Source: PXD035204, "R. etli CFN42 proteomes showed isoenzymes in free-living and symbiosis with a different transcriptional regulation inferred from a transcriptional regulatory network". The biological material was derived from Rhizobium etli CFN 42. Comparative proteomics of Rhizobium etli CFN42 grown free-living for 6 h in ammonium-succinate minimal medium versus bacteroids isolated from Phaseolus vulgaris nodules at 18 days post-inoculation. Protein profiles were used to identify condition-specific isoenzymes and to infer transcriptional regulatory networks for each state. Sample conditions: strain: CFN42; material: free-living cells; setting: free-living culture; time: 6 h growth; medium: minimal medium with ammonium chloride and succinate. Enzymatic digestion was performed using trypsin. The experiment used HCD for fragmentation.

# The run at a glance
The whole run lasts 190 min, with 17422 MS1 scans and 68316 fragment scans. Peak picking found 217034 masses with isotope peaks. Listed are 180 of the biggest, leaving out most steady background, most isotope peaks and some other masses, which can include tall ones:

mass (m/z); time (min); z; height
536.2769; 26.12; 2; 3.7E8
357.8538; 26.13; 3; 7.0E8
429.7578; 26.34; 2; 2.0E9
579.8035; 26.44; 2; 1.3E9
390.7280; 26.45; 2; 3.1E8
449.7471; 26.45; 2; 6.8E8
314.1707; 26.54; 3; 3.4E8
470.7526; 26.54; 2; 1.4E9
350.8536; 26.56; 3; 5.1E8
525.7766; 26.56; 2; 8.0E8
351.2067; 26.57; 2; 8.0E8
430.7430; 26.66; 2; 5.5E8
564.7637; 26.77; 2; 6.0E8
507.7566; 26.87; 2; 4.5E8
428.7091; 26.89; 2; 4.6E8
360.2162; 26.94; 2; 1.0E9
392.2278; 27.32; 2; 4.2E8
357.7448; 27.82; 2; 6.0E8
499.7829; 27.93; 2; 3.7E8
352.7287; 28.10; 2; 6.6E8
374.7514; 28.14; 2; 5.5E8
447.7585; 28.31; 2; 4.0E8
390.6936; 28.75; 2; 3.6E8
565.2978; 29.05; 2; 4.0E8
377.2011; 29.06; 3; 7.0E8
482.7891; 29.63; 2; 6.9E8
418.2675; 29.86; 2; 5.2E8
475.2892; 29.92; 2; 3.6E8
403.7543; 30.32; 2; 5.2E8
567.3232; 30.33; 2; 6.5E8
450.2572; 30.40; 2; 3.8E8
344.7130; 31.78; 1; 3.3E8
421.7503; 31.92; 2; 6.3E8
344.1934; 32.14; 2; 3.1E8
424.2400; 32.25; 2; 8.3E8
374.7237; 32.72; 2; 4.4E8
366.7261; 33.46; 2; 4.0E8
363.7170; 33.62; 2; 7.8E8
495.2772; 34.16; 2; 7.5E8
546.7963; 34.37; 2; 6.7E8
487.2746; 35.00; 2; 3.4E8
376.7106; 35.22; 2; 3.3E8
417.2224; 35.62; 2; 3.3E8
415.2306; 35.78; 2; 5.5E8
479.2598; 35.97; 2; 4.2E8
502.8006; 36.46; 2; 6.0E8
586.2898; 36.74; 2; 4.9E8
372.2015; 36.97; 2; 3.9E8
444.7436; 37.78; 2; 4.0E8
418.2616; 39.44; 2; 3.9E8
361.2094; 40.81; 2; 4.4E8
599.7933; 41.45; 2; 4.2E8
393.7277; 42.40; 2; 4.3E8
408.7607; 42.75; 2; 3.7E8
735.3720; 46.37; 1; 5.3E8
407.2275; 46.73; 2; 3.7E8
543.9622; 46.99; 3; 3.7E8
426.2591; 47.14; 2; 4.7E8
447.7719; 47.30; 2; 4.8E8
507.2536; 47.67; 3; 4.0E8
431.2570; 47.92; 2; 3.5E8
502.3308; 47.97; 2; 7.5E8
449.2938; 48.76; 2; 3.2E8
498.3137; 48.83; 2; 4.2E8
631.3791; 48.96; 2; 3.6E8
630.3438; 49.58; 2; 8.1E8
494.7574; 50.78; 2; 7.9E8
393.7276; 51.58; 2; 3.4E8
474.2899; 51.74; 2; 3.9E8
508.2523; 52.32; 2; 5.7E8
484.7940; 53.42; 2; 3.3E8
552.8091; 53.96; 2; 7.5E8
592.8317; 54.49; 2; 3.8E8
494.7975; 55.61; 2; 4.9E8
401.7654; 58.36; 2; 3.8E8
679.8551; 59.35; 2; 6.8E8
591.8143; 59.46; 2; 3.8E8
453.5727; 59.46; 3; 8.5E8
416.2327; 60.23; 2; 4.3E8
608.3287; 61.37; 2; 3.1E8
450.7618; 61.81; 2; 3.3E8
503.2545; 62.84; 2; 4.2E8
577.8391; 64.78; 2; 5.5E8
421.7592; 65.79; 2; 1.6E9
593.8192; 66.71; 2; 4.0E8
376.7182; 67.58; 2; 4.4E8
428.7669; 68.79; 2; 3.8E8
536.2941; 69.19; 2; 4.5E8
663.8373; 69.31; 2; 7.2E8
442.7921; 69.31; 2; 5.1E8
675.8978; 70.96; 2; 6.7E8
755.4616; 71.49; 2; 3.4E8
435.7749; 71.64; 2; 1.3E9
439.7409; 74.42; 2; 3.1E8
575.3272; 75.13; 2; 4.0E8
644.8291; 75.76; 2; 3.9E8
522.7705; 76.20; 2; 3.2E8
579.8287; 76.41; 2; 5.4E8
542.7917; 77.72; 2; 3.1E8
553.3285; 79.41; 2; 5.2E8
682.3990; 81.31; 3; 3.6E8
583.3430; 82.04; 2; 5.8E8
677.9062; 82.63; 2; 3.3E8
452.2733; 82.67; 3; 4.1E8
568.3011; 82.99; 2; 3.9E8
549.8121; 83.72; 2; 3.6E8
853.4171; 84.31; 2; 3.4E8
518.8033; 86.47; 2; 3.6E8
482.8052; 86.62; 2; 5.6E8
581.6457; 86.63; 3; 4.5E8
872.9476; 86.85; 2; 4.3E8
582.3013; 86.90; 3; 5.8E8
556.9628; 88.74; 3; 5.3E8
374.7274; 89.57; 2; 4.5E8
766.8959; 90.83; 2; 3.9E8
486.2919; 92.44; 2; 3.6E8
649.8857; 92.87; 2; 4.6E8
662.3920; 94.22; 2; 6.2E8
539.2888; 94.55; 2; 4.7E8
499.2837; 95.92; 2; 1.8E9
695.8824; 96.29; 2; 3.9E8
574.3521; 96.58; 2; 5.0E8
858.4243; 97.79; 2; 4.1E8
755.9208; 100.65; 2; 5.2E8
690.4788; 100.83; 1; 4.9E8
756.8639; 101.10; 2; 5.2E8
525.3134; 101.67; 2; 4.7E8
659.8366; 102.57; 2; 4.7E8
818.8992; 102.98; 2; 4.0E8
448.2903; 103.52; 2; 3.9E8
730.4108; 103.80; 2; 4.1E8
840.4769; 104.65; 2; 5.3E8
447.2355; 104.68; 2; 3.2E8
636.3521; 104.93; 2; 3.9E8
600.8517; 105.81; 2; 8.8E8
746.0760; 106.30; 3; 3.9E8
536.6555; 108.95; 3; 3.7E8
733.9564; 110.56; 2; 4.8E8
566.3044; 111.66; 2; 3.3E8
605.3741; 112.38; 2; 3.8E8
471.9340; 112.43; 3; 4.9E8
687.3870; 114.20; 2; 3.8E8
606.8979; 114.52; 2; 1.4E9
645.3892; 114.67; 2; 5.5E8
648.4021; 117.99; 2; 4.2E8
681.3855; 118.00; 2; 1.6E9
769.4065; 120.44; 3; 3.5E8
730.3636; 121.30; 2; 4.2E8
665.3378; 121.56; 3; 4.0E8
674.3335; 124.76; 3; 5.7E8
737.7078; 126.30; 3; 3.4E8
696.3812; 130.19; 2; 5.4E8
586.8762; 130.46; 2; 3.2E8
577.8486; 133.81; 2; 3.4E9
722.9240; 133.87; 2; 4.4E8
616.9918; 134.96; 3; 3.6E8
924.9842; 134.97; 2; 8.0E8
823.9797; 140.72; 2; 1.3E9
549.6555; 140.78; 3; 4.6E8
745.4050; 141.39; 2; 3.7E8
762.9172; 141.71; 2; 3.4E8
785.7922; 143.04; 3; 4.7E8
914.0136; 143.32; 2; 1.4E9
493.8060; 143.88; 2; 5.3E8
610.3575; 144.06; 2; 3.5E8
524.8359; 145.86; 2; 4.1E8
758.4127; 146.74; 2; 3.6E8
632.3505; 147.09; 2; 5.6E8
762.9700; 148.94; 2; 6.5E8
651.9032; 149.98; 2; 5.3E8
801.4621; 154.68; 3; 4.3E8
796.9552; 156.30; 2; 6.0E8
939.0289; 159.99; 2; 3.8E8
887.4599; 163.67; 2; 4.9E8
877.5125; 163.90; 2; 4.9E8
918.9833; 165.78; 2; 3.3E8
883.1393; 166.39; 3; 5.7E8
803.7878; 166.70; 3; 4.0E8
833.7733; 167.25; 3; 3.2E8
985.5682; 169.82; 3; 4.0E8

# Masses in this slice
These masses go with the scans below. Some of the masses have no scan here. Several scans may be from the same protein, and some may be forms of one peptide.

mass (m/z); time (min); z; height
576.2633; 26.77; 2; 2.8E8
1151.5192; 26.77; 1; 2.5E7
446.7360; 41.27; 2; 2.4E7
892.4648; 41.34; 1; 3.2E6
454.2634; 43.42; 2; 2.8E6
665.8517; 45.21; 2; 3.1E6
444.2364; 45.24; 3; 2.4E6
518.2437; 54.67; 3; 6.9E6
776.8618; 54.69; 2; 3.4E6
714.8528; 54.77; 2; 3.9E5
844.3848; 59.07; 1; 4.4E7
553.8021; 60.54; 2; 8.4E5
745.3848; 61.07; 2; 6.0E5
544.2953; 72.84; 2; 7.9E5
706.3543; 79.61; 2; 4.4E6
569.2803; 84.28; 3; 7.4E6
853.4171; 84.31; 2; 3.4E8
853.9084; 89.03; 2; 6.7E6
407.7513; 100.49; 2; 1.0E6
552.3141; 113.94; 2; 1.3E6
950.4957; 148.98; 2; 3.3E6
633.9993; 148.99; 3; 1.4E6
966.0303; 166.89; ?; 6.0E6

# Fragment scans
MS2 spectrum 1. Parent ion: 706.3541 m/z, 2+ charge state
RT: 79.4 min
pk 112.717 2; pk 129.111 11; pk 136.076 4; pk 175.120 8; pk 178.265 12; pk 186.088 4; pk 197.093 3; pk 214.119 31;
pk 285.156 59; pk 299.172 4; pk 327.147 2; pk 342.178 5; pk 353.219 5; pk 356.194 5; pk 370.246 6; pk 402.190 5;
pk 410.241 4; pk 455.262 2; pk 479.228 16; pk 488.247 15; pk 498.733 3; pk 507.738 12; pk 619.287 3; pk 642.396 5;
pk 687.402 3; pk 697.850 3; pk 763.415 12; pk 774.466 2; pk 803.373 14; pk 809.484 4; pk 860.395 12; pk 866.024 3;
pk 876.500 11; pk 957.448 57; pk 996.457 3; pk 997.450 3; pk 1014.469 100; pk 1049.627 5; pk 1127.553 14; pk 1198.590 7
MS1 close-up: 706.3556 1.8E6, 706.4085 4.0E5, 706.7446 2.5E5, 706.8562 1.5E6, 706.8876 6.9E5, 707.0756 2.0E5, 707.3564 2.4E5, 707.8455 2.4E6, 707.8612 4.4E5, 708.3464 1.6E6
Ions assigned:
175.120  y1
186.088  internal NA
197.093  b2-NH3
214.119  b2
285.156  b3
299.172  internal NAI
356.194  internal NAIG
402.190  y7 2+
455.262  b5
479.228  y9 2+
488.247  y4
498.733  y10-H2O 2+
507.738  y10 2+
619.287  y5
803.373  y7
860.395  y8
957.448  y9
996.457  y10-H2O
997.450  y10-NH3
1014.469  y10
1127.553  y11
1198.590  y12
Proposed peptide: VNAIGPGPSMPSER, probability 0.99
Protein: Oxidoreductase protein (RHE_CH01480, Q2KA53)

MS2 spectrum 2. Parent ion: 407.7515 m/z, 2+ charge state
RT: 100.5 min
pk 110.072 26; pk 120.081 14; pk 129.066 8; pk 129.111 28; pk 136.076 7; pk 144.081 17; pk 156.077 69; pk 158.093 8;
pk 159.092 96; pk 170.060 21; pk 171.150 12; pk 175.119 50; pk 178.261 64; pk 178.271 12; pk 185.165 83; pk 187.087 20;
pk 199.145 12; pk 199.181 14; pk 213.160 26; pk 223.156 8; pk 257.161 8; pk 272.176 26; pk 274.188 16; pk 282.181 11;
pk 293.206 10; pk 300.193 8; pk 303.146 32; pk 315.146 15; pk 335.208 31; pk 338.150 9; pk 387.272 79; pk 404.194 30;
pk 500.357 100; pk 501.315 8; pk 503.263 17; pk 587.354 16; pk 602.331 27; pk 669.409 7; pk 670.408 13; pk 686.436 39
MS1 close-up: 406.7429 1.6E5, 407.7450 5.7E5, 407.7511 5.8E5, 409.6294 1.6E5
Ions assigned:
129.066  b2
158.093  y1-NH3
159.092  W immonium
175.119  y1
185.165  internal IV-CO
213.160  internal IV
257.161  y2-NH3
274.188  y2
315.146  b3
335.208  y5-NH3 2+
387.272  y3
500.357  y4
669.409  y5-NH3
686.436  y5
Proposed peptide: GAWIIVR, probability 0.90
Protein: Large ribosomal subunit protein uL3 (rplC, Q2K9L6)

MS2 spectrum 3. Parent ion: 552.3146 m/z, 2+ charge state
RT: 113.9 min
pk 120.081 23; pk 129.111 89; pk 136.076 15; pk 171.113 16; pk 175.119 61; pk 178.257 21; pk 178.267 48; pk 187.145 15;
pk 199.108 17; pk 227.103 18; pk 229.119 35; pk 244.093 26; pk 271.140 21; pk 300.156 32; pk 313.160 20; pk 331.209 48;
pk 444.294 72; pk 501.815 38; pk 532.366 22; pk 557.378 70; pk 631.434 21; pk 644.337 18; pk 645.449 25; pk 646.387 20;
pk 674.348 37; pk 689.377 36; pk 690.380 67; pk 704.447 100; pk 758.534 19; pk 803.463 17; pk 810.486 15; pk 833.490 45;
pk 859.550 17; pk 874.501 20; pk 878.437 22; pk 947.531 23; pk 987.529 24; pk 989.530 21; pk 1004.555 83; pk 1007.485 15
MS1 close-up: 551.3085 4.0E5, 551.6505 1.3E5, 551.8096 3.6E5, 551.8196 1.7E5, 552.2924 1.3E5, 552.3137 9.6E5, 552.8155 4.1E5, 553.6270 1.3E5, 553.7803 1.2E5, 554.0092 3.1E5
Ions assigned:
120.081  F immonium
171.113  internal LG
175.119  y1
244.093  internal NE
271.140  b3
331.209  y3
444.294  y4
557.378  y5
704.447  y6
833.490  y7
947.531  y8
987.529  y9-NH3
1004.555  y9
Proposed peptide: VGNEFILGVR, probability 0.99
Protein: 2,4-dienoyl-CoA reductase (NADPH) protein (stcD, Q2JYN9)

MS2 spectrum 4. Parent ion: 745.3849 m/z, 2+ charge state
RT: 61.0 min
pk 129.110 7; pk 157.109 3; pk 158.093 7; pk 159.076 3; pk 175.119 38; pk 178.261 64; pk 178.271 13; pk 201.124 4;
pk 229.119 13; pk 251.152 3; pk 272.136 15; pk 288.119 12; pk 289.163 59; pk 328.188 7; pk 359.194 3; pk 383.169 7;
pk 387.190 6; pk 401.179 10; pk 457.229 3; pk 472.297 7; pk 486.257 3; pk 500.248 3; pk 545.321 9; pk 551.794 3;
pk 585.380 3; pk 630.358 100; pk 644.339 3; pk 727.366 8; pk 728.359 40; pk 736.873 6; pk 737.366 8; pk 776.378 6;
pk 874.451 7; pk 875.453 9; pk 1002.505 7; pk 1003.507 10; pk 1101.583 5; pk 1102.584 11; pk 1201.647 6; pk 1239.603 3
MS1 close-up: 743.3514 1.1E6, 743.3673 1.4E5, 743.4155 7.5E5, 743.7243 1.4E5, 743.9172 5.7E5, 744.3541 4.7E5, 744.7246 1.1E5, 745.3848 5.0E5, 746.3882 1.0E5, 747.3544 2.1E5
Ions assigned:
157.109  y1-H2O
158.093  y1-NH3
159.076  b2
175.119  y1
272.136  y2-H2O
288.119  b3
328.188  internal EVV
359.194  a4
387.190  b4
401.179  y3-H2O
486.257  b5
644.339  y5
874.451  y7
875.453  y7 isotope
1002.505  y8
1003.507  y8 isotope
1101.583  y9
1102.584  y9 isotope
Proposed peptide: TGEVVQVMPKEDR isolated at M+2, probability 0.99
Protein: Large ribosomal subunit protein uL24 (rplX, Q2K9K5)

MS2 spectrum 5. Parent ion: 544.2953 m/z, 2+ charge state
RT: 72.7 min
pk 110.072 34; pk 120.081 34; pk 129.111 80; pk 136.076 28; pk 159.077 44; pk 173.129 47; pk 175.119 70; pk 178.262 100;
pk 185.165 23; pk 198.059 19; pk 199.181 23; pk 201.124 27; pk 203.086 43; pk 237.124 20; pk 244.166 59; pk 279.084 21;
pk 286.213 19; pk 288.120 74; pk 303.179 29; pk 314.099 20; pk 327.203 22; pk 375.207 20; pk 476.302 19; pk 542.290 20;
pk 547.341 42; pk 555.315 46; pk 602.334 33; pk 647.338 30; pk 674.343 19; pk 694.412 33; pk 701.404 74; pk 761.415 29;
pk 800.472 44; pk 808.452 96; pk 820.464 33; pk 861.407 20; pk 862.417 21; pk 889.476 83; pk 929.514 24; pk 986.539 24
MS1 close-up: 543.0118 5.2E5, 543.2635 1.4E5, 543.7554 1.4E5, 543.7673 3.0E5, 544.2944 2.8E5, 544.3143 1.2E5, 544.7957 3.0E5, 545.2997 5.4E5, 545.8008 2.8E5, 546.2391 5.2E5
Ions assigned:
159.077  b2
244.166  y2
288.120  b3
327.203  internal VVQ
375.207  y3
602.334  y5
701.404  y6
800.472  y7
929.514  y8
986.539  y9
Proposed peptide: TGEVVQVMPK, probability 0.99
Protein: Large ribosomal subunit protein uL24 (rplX, Q2K9K5)

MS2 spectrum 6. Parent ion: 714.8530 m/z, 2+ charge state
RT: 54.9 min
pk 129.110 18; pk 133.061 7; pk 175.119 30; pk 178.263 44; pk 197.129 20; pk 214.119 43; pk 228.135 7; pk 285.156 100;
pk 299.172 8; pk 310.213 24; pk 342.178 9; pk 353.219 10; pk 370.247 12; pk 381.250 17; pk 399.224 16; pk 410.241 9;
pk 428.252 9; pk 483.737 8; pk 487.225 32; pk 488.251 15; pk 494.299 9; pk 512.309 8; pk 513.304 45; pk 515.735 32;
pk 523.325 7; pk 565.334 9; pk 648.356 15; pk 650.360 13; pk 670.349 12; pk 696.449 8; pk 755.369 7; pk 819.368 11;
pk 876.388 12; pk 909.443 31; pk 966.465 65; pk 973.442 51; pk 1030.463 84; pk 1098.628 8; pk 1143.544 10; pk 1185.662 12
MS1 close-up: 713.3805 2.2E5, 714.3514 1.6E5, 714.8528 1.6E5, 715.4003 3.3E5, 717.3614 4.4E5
Ions assigned:
175.119  y1
214.119  b2
285.156  b3
299.172  internal NAI
483.737  y10-CH4SO 2+
487.225  y9 2+
488.251  y4
515.735  y10 2+
755.369  y7-CH4SO
819.368  y7
876.388  y8
909.443  y9-CH4SO
966.465  y10-CH4SO
973.442  y9
1030.463  y10
1143.544  y11
Proposed peptide: VNAIGPGPSM(+15.99)PSER isolated at M+1, probability 0.99
Protein: Oxidoreductase protein (RHE_CH01480, Q2KA53)

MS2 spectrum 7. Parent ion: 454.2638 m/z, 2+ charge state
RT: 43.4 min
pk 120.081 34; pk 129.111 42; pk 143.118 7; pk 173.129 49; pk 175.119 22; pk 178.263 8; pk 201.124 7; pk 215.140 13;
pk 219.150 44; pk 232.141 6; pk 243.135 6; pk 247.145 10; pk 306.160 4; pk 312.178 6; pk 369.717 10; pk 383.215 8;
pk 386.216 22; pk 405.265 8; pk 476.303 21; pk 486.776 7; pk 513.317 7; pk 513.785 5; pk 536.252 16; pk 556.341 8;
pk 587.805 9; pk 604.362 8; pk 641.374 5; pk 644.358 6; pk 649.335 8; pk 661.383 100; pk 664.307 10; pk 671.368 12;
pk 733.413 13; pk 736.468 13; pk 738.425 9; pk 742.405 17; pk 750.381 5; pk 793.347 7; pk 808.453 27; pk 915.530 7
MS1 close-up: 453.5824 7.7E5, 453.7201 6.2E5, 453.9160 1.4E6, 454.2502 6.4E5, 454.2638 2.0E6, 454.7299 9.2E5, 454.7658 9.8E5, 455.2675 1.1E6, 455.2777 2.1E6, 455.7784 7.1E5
Ions assigned:
120.081  F immonium
175.119  y1
219.150  a2
247.145  b2
306.160  y2
604.362  y5
644.358  y6-NH3
661.383  y6
733.413  b7
Proposed peptide: FVGKLGMR, probability 0.90
Protein: Bcr/CflA family efflux transporter (RHE_CH02305, Q2K7V1)

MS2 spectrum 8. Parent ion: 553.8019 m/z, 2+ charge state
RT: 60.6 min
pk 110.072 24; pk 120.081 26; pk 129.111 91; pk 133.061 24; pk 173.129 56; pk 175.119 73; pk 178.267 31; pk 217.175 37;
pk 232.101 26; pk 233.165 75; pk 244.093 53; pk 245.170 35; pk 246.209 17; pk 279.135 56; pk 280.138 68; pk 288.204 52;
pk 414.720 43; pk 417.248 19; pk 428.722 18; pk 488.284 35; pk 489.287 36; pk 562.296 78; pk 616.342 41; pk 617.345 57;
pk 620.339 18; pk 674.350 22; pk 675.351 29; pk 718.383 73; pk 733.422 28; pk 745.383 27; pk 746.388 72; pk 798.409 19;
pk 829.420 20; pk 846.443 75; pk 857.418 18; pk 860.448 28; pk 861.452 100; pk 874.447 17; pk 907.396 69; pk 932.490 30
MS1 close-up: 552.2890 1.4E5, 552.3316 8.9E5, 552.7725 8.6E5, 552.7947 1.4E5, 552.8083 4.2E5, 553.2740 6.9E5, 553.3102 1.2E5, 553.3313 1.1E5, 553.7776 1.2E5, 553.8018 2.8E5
Ions assigned:
120.081  F immonium
175.119  y1
233.165  a2
414.720  y9-H2O 2+
562.296  y6
718.383  y8
829.420  y9-NH3
846.443  y9
932.490  b10
Proposed peptide: FIQGVGSAATR, probability 0.45; FLQGVGSAATR, probability 0.45
Mass alone cannot separate the I and L versions.
Protein: Bcr/CflA family efflux transporter (RHE_CH02305, Q2K7V1)

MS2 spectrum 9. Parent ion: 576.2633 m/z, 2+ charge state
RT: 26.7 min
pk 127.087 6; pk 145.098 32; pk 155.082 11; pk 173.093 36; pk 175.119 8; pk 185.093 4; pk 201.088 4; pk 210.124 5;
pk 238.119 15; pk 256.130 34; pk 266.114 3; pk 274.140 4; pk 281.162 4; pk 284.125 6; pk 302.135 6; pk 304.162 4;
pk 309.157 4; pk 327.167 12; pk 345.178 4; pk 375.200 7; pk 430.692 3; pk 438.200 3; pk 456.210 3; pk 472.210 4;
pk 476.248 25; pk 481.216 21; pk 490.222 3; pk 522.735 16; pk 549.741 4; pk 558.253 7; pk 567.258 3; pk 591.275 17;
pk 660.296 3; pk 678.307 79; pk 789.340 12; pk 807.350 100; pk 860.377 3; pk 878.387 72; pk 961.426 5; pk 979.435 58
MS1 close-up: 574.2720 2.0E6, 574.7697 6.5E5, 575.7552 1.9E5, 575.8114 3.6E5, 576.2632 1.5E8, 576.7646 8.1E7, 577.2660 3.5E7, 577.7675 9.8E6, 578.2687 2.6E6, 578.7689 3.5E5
Ions assigned:
145.098  a2
155.082  b2-H2O
173.093  b2
175.119  y1
201.088  internal AE
256.130  b3-H2O
274.140  b3
284.125  internal TAE-H2O
302.135  internal TAE
304.162  y2
327.167  b4-H2O
345.178  b4
375.200  y3
430.692  y8-H2O 2+
456.210  b5-H2O
476.248  y4
481.216  y9-H2O 2+
490.222  y9 2+
567.258  p-H2O 2+
591.275  y5
660.296  y6-H2O
678.307  y6
789.340  y7-H2O
807.350  y7
860.377  y8-H2O
878.387  y8
961.426  y9-H2O
979.435  y9
Proposed peptide: ATTAESDTAER, probability 0.99
Protein: Reductase protein (RHE_CH04003, Q2K339)

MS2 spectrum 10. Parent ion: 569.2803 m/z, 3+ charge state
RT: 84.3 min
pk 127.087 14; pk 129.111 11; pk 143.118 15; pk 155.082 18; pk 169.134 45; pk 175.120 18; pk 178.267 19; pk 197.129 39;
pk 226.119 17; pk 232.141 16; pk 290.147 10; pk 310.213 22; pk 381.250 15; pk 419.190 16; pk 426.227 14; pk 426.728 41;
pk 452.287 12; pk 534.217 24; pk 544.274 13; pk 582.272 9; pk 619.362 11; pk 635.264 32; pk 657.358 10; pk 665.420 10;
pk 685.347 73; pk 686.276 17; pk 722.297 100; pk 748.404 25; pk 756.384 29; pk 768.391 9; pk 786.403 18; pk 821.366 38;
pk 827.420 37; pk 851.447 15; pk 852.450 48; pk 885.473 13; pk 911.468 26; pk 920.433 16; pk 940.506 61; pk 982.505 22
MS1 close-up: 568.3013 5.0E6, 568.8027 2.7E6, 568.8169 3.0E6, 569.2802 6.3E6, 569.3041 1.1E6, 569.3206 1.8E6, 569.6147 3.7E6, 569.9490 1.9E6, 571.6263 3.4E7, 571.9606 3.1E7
Ions assigned:
175.120  y1
290.147  y2
419.190  y3
534.217  y4
544.274  b5
635.264  y5
657.358  b6
722.297  y6
768.391  b7-H2O
786.403  b7
821.366  y7
885.473  b8
920.433  y8
Proposed peptide: VTTQNLEVVSTDEDR, probability 0.99
Protein: Large ribosomal subunit protein uL3 (rplC, Q2K9L6)

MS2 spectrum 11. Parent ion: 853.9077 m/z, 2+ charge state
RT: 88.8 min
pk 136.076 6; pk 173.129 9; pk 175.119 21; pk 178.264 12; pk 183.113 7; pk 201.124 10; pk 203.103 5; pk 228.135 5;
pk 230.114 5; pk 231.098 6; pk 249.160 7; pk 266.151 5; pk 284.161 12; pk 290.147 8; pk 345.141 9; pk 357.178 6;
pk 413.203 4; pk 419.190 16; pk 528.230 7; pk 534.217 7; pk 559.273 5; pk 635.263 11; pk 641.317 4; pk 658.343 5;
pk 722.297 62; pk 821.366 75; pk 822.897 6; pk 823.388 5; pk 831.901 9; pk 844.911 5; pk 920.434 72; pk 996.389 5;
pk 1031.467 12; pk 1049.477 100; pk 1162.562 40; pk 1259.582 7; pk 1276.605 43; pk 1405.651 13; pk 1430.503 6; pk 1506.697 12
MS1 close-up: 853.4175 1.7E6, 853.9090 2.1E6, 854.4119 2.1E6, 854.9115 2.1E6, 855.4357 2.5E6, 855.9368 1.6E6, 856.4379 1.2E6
Relative to scan 10, this peptide measures about 0.98 Da heavier. The peaks in common include that scan's y1, y2, y3, y4, y5, y6, y7 and y8. Shifted by that mass: scan 10's b6 to 658.343.
Ions assigned:
173.129  a2
175.119  y1
183.113  b2-H2O
201.124  b2
203.103  internal TT
228.135  internal NL
231.098  internal TQ(+0.98)
284.161  b3-H2O
290.147  y2
345.141  internal TQ(+0.98)N
357.178  internal Q(+0.98)NL
413.203  b4-H2O
419.190  y3
528.230  b5-NH3
534.217  y4
635.263  y5
641.317  b6-NH3
658.343  b6
722.297  y6
821.366  y7
844.911  p-H2O 2+
920.434  y8
1031.467  y9-H2O
1049.477  y9
1162.562  y10
1259.582  y11-NH3
1276.605  y11
1405.651  y12
1506.697  y13
Proposed peptide: VTTQ(+0.98)NLEVVSTDEDR, probability 0.99
Protein: Large ribosomal subunit protein uL3 (rplC, Q2K9L6)

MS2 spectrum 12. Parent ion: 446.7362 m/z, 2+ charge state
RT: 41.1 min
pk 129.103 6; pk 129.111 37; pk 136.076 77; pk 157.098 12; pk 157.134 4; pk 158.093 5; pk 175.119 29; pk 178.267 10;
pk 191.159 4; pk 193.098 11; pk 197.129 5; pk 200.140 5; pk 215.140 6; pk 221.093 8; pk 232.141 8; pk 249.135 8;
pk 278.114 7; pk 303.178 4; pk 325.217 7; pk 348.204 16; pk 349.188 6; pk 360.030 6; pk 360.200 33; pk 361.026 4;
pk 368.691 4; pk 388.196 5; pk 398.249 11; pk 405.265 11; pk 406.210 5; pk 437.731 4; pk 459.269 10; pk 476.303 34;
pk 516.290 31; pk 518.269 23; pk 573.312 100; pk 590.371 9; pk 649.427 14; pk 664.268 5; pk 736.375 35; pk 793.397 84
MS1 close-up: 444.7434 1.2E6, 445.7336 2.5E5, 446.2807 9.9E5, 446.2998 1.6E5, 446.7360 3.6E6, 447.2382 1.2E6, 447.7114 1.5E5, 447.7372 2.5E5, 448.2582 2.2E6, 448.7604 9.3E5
Ions assigned:
129.103  a2
136.076  Y immonium
157.098  b2
158.093  y1-NH3
175.119  y1
193.098  internal GY-CO
221.093  internal GY
278.114  internal GYG
303.178  y3
360.200  y4
368.691  y8 2+
437.731  p-H2O 2+
459.269  y5
516.290  y6
573.312  y7
736.375  y8
793.397  y9
Proposed peptide: VGYGGVGGAR, probability 0.99
Protein: Reductase protein (RHE_CH04003, Q2K339)

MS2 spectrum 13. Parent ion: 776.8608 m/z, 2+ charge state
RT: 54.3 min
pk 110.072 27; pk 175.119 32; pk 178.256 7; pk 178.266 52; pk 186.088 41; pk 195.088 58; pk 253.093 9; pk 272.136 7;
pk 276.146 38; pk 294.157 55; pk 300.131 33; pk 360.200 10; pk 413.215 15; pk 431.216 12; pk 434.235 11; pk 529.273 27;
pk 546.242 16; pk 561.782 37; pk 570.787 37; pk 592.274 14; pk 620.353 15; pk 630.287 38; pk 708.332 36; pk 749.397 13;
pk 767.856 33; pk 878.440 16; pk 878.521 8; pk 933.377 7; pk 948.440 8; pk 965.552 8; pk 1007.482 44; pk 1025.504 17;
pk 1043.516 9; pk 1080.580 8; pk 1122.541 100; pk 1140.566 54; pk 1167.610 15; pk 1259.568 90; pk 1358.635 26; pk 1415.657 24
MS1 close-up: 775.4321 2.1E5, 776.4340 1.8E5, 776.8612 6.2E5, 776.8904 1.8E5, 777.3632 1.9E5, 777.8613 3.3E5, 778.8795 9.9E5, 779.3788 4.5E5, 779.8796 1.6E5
Ions assigned:
110.072  H immonium
175.119  y1
186.088  internal GQ
195.088  b2
253.093  internal HD
276.146  b3-H2O
294.157  b3
360.200  y3
431.216  b4
546.242  b5
620.353  y5
630.287  y10 2+
708.332  y12 2+
749.397  y6
767.856  p-H2O 2+
878.440  y7
933.377  b8
1007.482  y8
1259.568  y10
1358.635  y11
1415.657  y12
Proposed peptide: HGVHDEEEFLGQR, probability 0.99
Protein: 7,8-dihydroneopterin aldolase (folB, Q2K7S1)

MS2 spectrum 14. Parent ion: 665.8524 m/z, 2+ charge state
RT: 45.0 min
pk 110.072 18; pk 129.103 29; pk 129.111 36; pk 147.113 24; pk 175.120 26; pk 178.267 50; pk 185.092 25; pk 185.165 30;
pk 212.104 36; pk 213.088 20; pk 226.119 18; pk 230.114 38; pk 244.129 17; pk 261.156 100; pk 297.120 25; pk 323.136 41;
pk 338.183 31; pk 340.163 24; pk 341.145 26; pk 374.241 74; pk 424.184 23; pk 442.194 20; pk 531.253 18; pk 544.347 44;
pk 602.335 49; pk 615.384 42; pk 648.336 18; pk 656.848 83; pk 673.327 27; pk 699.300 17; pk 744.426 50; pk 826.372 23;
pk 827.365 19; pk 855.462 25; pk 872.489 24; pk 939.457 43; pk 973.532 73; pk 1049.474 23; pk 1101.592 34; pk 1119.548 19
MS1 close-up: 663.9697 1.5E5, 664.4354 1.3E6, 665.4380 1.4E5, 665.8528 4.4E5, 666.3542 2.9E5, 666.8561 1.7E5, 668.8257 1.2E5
Ions assigned:
129.103  y1-H2O
147.113  y1
212.104  b2-H2O
213.088  b2-NH3
230.114  b2
244.129  y2-NH3
261.156  y2
340.163  b3-H2O
341.145  b3-NH3
374.241  y3
442.194  b4-NH3
544.347  y5
615.384  y6
656.848  p-H2O 2+
699.300  b6-NH3
744.426  y7
826.372  b8-H2O
855.462  y8-NH3
872.489  y8
939.457  b9-H2O
973.532  y9
1101.592  y10
Proposed peptide: QTQTQEAGIINK, probability 0.99
Protein: Large ribosomal subunit protein uL24 (rplX, Q2K9K5)

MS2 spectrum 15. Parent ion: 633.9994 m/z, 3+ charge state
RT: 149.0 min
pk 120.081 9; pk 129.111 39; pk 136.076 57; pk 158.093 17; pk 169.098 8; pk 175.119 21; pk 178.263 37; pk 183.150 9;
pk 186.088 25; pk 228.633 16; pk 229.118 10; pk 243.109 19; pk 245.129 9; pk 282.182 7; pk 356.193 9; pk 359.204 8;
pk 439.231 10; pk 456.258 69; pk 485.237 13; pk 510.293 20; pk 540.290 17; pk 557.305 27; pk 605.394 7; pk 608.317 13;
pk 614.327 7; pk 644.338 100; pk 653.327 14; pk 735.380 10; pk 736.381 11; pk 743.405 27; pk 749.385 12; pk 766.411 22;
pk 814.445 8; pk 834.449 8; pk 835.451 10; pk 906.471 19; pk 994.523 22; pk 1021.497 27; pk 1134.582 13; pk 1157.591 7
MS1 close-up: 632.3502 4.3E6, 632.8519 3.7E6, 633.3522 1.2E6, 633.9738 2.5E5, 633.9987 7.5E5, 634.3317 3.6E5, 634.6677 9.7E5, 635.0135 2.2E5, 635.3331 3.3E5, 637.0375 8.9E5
Ions assigned:
136.076  Y immonium
158.093  a2
169.098  internal PA
175.119  y1
186.088  b2
228.633  y4 2+
229.118  internal ID
243.109  b3
282.182  internal PAI
356.193  b4
359.204  y3
439.231  y4-NH3
456.258  y4
485.237  b5
510.293  internal PAIID
557.305  y5
644.338  y6
653.327  b7
743.405  y7
749.385  b8-NH3
766.411  b8
906.471  y8
994.523  b10
1021.497  y9
1134.582  y10
1157.591  b11
Proposed peptide: NAGIEPAIIDYVSTPPSR, probability 0.99
Protein: Arsenate reductase (arsC, Q2K777)

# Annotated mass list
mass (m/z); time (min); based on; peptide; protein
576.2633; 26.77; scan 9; ATTAESDTAER; Reductase protein (Q2K339)
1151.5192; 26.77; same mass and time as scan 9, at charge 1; ATTAESDTAER; Reductase protein (Q2K339)
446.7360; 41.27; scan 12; VGYGGVGGAR; Reductase protein (Q2K339)
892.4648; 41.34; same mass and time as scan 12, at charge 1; VGYGGVGGAR; Reductase protein (Q2K339)
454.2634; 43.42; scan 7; FVGKLGMR; Bcr/CflA family efflux transporter (Q2K7V1)
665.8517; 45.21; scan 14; QTQTQEAGIINK; rplX
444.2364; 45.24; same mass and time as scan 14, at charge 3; QTQTQEAGIINK; rplX
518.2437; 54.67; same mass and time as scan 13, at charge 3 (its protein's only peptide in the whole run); HGVHDEEEFLGQR; folB (rests on one peptide)
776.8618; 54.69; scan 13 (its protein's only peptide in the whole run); HGVHDEEEFLGQR; folB (rests on one peptide)
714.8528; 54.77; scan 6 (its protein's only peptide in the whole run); VNAIGPGPSM(+15.99)PSER isolated at M+1; Oxidoreductase protein (Q2KA53) (rests on one peptide)
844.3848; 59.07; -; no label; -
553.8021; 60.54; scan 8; FIQGVGSAATR (I or L uncertain); Bcr/CflA family efflux transporter (Q2K7V1)
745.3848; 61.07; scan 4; TGEVVQVMPKEDR isolated at M+2; rplX
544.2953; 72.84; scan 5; TGEVVQVMPK; rplX
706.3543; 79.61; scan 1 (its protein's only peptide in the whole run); VNAIGPGPSMPSER; Oxidoreductase protein (Q2KA53) (rests on one peptide)
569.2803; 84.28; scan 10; VTTQNLEVVSTDEDR; rplC
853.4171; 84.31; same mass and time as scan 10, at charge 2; VTTQNLEVVSTDEDR; rplC
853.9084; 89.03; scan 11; VTTQ(+0.98)NLEVVSTDEDR; rplC
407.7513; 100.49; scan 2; GAWIIVR; rplC
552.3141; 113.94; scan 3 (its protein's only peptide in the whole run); VGNEFILGVR; stcD (rests on one peptide)
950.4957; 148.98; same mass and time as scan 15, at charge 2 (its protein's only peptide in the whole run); NAGIEPAIIDYVSTPPSR; arsC (rests on one peptide)
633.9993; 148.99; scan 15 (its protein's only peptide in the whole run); NAGIEPAIIDYVSTPPSR; arsC (rests on one peptide)
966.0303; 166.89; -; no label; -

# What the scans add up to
- Scans 2, 10 and 11: 2 peptides of Large ribosomal subunit protein uL3 (rplC, Q2K9L6). These scans cover residues 171-185 and 199-205 of its 213 residues.
- Scans 4, 5 and 14: 3 peptides of Large ribosomal subunit protein uL24 (rplX, Q2K9K5). These scans cover residues 21-33 and 48-59 of its 102 residues.
- Scans 7 and 8: 2 peptides of Bcr/CflA family efflux transporter (RHE_CH02305, Q2K7V1). These scans cover residues 102-112 and 267-274 of its 401 residues.
- Scans 9 and 12: 2 peptides of Reductase protein (RHE_CH04003, Q2K339). These scans cover residues 56-66 and 109-118 of its 190 residues.